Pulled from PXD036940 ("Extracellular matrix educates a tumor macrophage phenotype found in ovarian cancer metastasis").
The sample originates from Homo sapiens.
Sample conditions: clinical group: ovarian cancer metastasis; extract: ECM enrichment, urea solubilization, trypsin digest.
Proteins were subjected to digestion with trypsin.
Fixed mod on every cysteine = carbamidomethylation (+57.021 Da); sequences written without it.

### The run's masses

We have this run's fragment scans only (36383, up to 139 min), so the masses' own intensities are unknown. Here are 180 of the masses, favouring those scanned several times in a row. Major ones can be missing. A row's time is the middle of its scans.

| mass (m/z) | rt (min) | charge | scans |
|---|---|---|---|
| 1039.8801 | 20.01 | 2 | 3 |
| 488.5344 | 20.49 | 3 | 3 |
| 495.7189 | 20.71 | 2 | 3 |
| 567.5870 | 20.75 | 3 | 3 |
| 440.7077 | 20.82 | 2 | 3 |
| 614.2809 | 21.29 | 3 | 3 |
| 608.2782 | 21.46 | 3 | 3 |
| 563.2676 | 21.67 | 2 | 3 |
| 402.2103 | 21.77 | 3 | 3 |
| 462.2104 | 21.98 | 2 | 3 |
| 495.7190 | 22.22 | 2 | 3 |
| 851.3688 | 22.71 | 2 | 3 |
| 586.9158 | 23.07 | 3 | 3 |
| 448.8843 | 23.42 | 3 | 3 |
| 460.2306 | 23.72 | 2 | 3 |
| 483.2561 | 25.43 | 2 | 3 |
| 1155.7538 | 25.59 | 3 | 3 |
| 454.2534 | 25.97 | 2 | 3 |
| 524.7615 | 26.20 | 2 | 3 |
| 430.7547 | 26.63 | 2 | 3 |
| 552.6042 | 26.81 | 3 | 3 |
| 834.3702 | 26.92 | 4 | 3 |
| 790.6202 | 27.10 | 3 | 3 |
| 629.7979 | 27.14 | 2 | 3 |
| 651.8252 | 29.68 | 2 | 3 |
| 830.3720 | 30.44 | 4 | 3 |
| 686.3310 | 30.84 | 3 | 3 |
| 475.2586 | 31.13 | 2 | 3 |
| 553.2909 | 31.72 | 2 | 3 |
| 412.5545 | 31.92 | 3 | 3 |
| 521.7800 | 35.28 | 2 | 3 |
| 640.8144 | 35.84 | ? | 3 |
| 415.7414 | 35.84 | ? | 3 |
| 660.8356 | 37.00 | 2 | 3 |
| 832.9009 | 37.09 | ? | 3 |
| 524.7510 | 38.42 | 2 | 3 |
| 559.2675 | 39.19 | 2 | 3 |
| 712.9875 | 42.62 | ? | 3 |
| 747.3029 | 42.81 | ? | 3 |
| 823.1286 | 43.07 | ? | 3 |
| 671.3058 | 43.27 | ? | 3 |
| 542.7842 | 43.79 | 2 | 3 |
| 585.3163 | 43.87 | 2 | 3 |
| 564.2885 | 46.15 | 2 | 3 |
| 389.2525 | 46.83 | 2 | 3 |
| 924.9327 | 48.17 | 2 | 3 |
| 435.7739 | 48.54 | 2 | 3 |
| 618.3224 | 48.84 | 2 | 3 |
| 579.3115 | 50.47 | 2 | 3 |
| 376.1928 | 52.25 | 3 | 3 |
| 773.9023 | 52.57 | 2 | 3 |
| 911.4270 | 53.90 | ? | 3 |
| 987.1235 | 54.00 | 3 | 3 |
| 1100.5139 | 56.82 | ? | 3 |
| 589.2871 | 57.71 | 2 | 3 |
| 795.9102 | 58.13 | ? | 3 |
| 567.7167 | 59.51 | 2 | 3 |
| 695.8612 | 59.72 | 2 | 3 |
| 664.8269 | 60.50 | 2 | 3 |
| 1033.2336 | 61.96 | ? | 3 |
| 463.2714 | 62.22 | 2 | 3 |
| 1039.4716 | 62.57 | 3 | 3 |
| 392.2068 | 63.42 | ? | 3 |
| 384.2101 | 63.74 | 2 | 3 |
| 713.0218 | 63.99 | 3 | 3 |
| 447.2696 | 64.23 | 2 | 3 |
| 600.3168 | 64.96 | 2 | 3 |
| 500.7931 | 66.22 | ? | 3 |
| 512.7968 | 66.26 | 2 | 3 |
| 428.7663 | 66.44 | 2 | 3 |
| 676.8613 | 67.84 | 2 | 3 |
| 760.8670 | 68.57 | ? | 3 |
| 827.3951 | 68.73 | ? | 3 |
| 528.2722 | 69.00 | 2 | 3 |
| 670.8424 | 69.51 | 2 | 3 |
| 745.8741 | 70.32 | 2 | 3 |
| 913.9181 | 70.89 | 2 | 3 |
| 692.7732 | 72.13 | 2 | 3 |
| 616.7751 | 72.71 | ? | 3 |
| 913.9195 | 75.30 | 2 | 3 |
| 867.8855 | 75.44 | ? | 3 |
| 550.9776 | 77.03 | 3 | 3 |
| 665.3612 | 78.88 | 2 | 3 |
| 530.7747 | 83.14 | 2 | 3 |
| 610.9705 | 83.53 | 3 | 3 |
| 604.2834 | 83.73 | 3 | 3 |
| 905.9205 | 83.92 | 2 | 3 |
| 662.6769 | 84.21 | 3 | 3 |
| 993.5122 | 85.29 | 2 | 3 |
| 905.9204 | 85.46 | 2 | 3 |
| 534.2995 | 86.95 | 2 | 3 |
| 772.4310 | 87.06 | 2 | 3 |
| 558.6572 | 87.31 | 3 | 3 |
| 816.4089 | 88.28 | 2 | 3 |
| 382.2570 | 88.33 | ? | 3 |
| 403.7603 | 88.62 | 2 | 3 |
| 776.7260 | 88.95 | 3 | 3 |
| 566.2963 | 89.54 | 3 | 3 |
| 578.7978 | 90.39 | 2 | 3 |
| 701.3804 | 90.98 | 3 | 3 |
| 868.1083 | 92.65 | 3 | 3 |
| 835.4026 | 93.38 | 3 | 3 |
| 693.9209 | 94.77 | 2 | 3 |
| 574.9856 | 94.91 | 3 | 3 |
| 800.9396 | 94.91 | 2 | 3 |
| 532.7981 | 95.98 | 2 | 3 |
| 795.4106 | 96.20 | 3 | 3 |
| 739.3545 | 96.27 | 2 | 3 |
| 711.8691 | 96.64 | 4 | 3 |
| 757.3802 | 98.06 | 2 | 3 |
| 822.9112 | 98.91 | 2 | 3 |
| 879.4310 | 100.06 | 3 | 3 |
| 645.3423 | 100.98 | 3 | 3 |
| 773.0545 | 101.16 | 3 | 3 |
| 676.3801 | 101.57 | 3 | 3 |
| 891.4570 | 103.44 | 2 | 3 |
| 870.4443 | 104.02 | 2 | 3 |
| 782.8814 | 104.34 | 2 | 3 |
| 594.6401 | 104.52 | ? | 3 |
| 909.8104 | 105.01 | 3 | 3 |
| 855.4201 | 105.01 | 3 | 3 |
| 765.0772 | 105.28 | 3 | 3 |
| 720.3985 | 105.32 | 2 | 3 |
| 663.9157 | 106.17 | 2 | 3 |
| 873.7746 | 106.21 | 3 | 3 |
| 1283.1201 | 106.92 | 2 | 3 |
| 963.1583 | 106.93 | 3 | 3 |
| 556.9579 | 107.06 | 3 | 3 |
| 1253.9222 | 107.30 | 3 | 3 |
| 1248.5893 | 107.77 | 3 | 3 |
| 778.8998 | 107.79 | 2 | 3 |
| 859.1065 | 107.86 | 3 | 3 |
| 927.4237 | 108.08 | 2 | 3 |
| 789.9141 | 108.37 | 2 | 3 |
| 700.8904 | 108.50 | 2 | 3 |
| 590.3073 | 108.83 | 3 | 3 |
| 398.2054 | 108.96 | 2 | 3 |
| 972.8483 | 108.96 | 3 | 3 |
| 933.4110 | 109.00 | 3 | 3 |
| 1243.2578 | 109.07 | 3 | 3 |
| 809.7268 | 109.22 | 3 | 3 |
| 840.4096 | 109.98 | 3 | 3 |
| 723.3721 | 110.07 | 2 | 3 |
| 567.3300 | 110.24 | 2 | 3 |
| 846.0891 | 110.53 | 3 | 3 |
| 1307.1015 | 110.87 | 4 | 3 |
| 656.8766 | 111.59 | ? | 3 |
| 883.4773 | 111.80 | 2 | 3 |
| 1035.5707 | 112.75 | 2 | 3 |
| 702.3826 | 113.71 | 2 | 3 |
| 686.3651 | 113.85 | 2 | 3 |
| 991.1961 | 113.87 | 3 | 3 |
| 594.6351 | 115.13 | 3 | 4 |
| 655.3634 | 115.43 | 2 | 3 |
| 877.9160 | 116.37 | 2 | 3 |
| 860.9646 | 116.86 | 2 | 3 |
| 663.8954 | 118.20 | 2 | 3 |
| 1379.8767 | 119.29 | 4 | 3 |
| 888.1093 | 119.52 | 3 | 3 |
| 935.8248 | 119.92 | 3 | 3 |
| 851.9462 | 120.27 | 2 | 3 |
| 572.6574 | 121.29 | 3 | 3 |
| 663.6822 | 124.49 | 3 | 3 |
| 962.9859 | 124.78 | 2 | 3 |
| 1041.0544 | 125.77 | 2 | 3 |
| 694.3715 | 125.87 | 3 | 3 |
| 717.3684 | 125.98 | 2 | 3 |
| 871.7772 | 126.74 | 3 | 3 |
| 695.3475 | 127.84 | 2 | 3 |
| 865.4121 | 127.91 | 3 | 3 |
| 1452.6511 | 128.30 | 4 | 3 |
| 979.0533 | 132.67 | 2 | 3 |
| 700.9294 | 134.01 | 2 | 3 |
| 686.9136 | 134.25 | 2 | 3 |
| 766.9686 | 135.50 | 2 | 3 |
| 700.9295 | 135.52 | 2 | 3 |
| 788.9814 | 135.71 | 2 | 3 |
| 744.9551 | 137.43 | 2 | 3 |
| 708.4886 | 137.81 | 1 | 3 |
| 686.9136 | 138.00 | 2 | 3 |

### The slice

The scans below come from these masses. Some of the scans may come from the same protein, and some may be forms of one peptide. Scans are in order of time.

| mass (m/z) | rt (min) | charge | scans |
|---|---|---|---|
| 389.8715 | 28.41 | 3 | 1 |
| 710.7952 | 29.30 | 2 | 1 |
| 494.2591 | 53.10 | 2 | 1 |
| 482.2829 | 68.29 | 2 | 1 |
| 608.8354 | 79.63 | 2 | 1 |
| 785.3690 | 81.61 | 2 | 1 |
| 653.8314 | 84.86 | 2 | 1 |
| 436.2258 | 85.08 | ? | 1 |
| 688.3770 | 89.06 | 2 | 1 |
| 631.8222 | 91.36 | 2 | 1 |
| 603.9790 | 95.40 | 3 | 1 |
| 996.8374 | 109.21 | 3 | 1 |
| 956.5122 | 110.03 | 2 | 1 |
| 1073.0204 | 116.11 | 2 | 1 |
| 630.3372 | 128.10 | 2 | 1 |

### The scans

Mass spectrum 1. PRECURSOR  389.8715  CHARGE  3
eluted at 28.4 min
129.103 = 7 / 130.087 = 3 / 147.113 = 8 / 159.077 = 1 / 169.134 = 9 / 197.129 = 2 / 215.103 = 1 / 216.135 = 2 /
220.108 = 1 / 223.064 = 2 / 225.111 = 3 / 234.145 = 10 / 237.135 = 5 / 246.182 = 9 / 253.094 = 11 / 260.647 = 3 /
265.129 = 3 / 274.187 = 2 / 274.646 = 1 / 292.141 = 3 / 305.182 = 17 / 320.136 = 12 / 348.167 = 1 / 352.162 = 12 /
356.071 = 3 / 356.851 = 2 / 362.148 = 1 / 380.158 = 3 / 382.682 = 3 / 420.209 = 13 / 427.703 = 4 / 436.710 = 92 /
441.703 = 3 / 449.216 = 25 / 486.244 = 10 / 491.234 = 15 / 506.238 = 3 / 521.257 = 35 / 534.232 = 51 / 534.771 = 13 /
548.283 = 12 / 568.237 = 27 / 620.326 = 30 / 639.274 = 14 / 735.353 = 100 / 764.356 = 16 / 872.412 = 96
Interpretation: VPVHDVTDASK [99%]
Explained peaks: 129.103 y1-18; 130.087 y1-17; 147.113 y1; 159.077 internal AS; 169.134 a2; 197.129 b2; 215.103 internal DV; 216.135 y2-18; 234.145 y2; 237.135 internal VH; 253.094 internal HD; 274.646 b5^2; 305.182 y3; 352.162 internal VHD; 356.851 y10^3; 420.209 y4; 427.703 y8-18^2; 436.710 y8^2; 449.216 internal PVHD; 486.244 y9^2; 521.257 y5; 534.771 y10^2; 548.283 b5; 620.326 y6; 735.353 y7; 872.412 y8

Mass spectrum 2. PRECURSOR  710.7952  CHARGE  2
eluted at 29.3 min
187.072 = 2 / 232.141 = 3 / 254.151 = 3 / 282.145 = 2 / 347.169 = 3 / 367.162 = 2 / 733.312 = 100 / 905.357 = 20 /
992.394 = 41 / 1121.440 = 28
Interpretation: EGIESGDP(+15.99)GTDDGR [70%]
Explained peaks: 187.072 b2; 232.141 y2; 282.145 b3-18; 347.169 y3; 367.162 y7^2; 733.312 y7; 905.357 y9; 992.394 y10; 1121.440 y11

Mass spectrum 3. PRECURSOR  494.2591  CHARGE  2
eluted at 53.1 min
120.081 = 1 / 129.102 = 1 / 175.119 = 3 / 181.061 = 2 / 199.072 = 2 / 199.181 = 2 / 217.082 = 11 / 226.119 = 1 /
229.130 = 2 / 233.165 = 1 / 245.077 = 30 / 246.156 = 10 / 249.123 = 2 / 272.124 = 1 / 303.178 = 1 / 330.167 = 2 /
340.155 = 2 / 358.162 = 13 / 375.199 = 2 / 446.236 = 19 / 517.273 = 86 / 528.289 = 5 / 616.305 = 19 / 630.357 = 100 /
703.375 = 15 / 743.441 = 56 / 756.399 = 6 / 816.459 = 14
Interpretation: DELLAAEAR [99%]
Explained peaks: 175.119 y1; 217.082 a2; 229.130 y2-17; 245.077 b2; 246.156 y2; 272.124 internal AAE; 330.167 a3; 358.162 b3; 375.199 y3; 446.236 y4; 517.273 y5; 630.357 y6; 743.441 y7

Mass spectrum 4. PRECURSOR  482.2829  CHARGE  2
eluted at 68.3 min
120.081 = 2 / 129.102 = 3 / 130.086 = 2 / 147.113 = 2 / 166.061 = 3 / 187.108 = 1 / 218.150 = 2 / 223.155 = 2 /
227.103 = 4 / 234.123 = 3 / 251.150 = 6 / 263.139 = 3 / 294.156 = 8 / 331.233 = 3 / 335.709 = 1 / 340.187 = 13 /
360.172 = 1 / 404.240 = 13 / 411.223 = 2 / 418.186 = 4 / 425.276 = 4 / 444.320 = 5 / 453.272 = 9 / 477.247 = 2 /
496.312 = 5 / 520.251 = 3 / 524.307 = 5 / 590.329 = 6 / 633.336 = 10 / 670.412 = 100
Interpretation: (+43.01)-IHPELLAK [90%]
Explained peaks: 129.102 a1; 130.086 y1-17; 147.113 y1; 218.150 y2; 227.103 internal PE; 294.156 b2; 331.233 y3; 335.709 y6^2; 340.187 internal PEL; 404.240 y7^2; 444.320 y4; 453.272 internal PELL; 477.247 internal HPEL; 520.251 b4; 524.307 internal PELLA; 633.336 b5; 670.412 y6

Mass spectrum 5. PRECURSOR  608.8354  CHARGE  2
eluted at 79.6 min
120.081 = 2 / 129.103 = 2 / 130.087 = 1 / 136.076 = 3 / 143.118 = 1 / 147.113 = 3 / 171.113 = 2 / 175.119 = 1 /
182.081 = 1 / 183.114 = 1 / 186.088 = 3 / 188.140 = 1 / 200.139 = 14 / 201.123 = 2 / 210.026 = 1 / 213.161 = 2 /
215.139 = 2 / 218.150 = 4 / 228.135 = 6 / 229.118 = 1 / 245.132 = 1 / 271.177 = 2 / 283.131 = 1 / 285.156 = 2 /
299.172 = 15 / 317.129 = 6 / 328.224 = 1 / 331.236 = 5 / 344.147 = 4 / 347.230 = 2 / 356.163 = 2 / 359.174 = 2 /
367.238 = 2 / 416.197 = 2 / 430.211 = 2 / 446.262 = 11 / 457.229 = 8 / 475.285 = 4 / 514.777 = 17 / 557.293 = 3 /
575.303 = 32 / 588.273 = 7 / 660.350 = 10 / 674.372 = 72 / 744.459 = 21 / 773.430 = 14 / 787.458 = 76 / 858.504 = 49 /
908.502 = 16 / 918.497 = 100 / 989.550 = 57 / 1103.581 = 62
Interpretation: LGQMLVEDIAK [99%]
Explained peaks: 129.103 y1-18; 130.087 y1-17; 143.118 a2; 147.113 y1; 171.113 b2; 186.088 internal GQ; 200.139 y2-18; 201.123 y2-17; 213.161 internal LV; 218.150 y2; 229.118 internal VE; 245.132 internal ML; 271.177 a3; 299.172 b3; 317.129 internal GQM; 331.236 y3; 344.147 internal VED; 430.211 b4; 446.262 y4; 457.229 internal LVED; 514.777 y9-18^2; 557.293 y5-18; 575.303 y5; 674.372 y6; 787.458 y7; 918.497 y8; 1103.581 y10

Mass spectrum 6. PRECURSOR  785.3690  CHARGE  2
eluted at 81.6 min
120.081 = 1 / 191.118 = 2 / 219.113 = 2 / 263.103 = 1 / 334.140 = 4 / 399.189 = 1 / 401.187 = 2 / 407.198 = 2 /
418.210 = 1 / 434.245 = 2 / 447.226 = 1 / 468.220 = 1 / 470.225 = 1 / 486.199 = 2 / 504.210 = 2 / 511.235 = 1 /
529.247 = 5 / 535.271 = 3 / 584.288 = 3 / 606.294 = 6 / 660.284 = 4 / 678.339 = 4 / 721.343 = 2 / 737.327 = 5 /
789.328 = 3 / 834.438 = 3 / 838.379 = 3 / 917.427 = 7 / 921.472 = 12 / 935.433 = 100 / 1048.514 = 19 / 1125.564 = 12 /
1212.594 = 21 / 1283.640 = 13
Interpretation: AFN(+0.98)STLPTMAQMEK [90%]
Explained peaks: 120.081 immonium F; 191.118 a2; 219.113 b2; 263.103 internal FN(+0.98); 334.140 b3; 401.187 internal PTMA; 407.198 y3; 468.220 y8^2; 504.210 b5-18; 529.247 internal PTMAQ; 606.294 y5; 660.284 internal PTMAQM; 737.327 y6; 838.379 y7; 917.427 y8-18; 935.433 y8; 1048.514 y9

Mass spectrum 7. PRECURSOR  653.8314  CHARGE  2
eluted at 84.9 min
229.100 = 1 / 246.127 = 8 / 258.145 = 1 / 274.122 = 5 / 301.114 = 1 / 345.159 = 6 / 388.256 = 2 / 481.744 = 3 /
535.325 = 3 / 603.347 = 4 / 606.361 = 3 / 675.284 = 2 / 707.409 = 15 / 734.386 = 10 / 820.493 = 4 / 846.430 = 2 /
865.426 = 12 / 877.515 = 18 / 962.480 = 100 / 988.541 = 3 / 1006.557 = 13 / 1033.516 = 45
Interpretation: DGQEGITAFLQK [90%]
Explained peaks: 258.145 y2-17; 301.114 b3; 388.256 y3; 535.325 y4; 606.361 y5; 707.409 y6; 820.493 y7; 877.515 y8; 988.541 y9-18; 1006.557 y9

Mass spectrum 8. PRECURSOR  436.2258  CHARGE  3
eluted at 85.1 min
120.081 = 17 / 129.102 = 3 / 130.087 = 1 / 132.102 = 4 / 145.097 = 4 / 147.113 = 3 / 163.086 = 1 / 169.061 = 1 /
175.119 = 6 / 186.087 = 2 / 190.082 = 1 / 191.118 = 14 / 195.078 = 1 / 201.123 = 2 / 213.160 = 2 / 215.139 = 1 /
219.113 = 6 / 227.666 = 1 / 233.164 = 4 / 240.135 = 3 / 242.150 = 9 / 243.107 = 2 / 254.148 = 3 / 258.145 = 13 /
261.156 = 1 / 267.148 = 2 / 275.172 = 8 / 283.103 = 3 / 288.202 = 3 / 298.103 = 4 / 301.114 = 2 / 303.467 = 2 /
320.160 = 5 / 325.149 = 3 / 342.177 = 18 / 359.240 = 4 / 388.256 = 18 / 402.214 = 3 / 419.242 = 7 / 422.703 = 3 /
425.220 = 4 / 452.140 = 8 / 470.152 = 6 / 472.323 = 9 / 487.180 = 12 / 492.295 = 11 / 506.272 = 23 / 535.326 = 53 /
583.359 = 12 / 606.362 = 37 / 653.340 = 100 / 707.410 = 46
Same neutral mass as scan 7, in a different charge state and at about the same time. The peaks in common include that scan's b3, y3, y4, y5 and y6.
Interpretation: DGQEGITAFLQK [99%]
Explained peaks: 120.081 immonium F; 129.102 y1-18; 130.087 y1-17; 147.113 y1; 186.087 internal GQ; 191.118 internal AF-28; 215.139 internal IT; 219.113 internal AF; 242.150 internal LQ; 258.145 y2-17; 275.172 y2; 283.103 b3-18; 301.114 b3; 320.160 internal TAF; 388.256 y3; 470.152 b5-17; 487.180 b5; 535.326 y4; 606.362 y5; 707.410 y6

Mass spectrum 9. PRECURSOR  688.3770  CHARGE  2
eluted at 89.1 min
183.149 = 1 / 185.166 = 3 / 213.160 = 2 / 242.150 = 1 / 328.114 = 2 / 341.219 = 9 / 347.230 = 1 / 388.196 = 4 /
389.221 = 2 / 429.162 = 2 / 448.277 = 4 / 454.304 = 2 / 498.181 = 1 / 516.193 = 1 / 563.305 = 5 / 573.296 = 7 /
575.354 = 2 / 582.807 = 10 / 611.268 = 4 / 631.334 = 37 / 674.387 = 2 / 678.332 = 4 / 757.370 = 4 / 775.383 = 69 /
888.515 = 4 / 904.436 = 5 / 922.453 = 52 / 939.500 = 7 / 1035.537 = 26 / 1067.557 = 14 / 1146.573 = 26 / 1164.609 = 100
Interpretation: LVQLFPN(+0.98)DTSLK [99%]
Explained peaks: 185.166 a2; 213.160 b2; 242.150 internal QL; 328.114 internal PN(+0.98)D; 341.219 b3; 347.230 y3; 388.196 y7^2; 389.221 internal QLF; 429.162 internal PN(+0.98)DT; 448.277 y4; 454.304 b4; 516.193 internal PN(+0.98)DTS; 563.305 y5; 573.296 y10-18^2; 678.332 y6; 757.370 y7-18; 775.383 y7; 904.436 y8-18; 922.453 y8; 1035.537 y9; 1146.573 y10-17

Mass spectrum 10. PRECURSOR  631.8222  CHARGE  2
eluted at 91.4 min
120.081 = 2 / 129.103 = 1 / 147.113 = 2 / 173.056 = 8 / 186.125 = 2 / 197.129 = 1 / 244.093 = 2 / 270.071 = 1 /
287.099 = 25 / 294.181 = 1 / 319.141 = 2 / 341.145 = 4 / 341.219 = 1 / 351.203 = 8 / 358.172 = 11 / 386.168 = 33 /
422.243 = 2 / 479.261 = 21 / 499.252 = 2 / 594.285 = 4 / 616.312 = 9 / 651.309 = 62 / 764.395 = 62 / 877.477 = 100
Interpretation: (+43.01)-ENVLIGDGAGFK [90%]
Explained peaks: 120.081 immonium F; 129.103 y1-18; 147.113 y1; 173.056 b1; 244.093 internal DGA; 270.071 b2-17; 287.099 b2; 294.181 y2; 351.203 y3; 358.172 a3; 386.168 b3; 422.243 y4; 479.261 y5; 499.252 b4; 594.285 y6; 651.309 y7; 764.395 y8; 877.477 y9

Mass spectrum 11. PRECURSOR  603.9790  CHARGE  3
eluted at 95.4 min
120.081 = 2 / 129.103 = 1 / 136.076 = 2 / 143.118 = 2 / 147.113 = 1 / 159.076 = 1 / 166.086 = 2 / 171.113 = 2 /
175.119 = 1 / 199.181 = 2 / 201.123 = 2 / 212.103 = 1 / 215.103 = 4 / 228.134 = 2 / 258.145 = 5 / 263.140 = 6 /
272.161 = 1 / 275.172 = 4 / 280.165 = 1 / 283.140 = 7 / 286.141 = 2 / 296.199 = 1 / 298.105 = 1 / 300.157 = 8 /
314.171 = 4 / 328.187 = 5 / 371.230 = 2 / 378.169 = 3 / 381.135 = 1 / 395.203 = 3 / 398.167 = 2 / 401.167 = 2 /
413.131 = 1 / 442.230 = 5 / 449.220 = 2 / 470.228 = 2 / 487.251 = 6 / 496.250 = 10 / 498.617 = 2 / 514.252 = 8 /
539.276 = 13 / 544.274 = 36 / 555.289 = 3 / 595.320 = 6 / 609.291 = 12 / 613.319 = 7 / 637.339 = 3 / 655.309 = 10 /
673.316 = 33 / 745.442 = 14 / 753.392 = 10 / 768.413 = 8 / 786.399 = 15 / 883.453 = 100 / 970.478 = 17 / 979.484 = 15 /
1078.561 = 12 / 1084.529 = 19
Interpretation: ADIVDVLNSPLEGPDQK [99%]
Explained peaks: 129.103 y1-18; 147.113 y1; 159.076 a2; 215.103 internal VD; 228.134 internal LN; 258.145 y2-17; 272.161 a3; 275.172 y2; 300.157 b3; 314.171 internal VDV; 328.187 internal DIV; 398.167 internal GPDQ; 442.230 y8^2; 470.228 y4-17; 487.251 y4; 514.252 b5; 544.274 y5; 609.291 internal PLEGPD; 613.319 b6; 655.309 y6-18; 673.316 y6; 786.399 y7; 883.453 y8; 970.478 y9; 1084.529 y10

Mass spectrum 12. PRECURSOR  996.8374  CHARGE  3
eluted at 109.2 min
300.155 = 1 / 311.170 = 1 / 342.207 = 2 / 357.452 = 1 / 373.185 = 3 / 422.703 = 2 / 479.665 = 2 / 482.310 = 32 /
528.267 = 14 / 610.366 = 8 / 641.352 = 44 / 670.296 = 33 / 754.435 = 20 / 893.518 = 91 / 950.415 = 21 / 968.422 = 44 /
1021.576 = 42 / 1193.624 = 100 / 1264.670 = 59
Interpretation: (+43.01)-FGGEHVPNSPFQVTALAGDQPSVQPPLR [35%]
Explained peaks: 311.170 internal VPN; 373.185 internal PFQ; 482.310 y4; 610.366 y5; 670.296 b6; 893.518 y8; 950.415 b9-18; 968.422 b9; 1021.576 y9; 1193.624 y11; 1264.670 y12

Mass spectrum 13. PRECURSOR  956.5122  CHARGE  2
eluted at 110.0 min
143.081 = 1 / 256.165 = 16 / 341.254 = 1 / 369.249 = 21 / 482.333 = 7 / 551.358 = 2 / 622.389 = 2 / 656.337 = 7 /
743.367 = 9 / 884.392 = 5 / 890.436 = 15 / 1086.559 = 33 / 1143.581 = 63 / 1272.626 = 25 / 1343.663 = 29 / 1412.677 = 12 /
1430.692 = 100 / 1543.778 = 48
Interpretation: (+43.01)-VIIISAEGPVFSSGHDLK [85%]
Explained peaks: 143.081 b1; 256.165 b2; 341.254 a3; 369.249 b3; 482.333 b4; 551.358 b5-18; 622.389 b6-18; 656.337 y6; 743.367 y7; 890.436 y8; 1086.559 y10; 1143.581 y11; 1272.626 y12; 1343.663 y13; 1412.677 y14-18; 1430.692 y14; 1543.778 y15

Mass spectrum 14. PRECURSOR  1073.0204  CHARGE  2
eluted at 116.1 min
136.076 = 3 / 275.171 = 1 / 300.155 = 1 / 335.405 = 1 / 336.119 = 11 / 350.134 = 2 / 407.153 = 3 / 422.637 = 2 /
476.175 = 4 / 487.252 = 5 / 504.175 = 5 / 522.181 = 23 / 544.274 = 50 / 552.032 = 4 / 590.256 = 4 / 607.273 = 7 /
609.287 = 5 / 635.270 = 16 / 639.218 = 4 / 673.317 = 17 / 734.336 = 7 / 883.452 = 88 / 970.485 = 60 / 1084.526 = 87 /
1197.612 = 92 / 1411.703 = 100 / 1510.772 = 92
Compared with scan 11, this peptide measures about 335.11 Da heavier. The peaks in common include that scan's y2, y4, y5, y6, y8, y9 and y10. Shifted by that mass: that scan's b3 to 635.270 (b6 here).
Interpretation: DGYADIVDVLNSPLEGPDQK [99%]
Explained peaks: 136.076 immonium Y; 275.171 y2; 300.155 internal ADI; 336.119 b3; 350.134 internal YAD; 407.153 b4; 487.252 y4; 504.175 b5-18; 522.181 b5; 544.274 y5; 607.273 a6; 609.287 internal PLEGPD; 635.270 b6; 673.317 y6; 734.336 b7; 883.452 y8; 970.485 y9; 1084.526 y10; 1197.612 y11; 1411.703 y13; 1510.772 y14

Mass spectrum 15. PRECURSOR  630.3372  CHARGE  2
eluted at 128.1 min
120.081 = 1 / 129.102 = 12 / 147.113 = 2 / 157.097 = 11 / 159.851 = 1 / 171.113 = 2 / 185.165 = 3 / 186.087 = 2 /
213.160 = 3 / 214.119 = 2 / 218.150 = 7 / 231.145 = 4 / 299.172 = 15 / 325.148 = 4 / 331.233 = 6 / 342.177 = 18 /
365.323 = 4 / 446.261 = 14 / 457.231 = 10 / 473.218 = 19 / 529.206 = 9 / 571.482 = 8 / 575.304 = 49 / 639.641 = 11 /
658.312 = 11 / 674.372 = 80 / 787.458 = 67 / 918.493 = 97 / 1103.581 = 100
Relative to scan 5, the neutral mass is about 43.00 Da heavier. Recurring here: scan 5's y2, y3, y4, y5, y6, y7, y8 and y10. Shifted by that mass: that scan's b2 to 214.119, b3 to 342.177, b4 to 473.218.
Interpretation: (+43.01)-LGQMLVEDIAK [85%]
Explained peaks: 129.102 a1; 147.113 y1; 157.097 b1; 185.165 internal LV-28; 186.087 internal GQ; 213.160 internal LV; 214.119 b2; 218.150 y2; 325.148 b3-17; 331.233 y3; 342.177 b3; 446.261 y4; 457.231 internal LVED; 473.218 b4; 575.304 y5; 674.372 y6; 787.458 y7; 918.493 y8; 1103.581 y10

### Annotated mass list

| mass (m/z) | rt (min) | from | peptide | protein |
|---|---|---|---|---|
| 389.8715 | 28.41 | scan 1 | VPVHDVTDASK | FLNA |
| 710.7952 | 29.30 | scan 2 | EGIESGDP(+15.99)GTDDGR (uncertain) | ASPH, if the peptide is right |
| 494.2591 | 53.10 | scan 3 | DELLAAEAR | SND1 |
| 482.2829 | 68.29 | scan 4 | (+43.01)-IHPELLAK | MACROH2A1 (or a close relative) |
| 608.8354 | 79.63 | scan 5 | LGQMLVEDIAK | GGT5 |
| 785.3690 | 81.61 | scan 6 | AFN(+0.98)STLPTMAQMEK | CD44 |
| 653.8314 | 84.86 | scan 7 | DGQEGITAFLQK | ECHDC3 |
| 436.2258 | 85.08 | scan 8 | DGQEGITAFLQK | ECHDC3 |
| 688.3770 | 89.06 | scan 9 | LVQLFPN(+0.98)DTSLK | ASPH |
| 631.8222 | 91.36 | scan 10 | (+43.01)-ENVLIGDGAGFK | ACADM |
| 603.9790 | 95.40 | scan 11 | ADIVDVLNSPLEGPDQK | ACOT1 (or a close relative) |
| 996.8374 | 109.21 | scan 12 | (+43.01)-FGGEHVPNSPFQVTALAGDQPSVQPPLR (only a guess) | FLNA, if the peptide is right |
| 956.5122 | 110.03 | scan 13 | (+43.01)-VIIISAEGPVFSSGHDLK | ECHDC3 |
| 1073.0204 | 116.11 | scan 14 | DGYADIVDVLNSPLEGPDQK | ACOT1 (or a close relative) |
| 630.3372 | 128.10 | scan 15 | (+43.01)-LGQMLVEDIAK | GGT5 |

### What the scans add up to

- Scans 7, 8 and 13: 2 peptides of Enoyl-CoA hydratase domain-containing protein 3, mitochondrial (ECHDC3, Q96DC8). These scans cover residues 93-110 and 282-293 of its 303 residues.
- Scans 11 and 14: 2 peptides of Acyl-coenzyme A thioesterase 1 (ACOT1, Q86TX2). These scans cover residues 287-306 of its 421 residues. Each could also come from a close relative.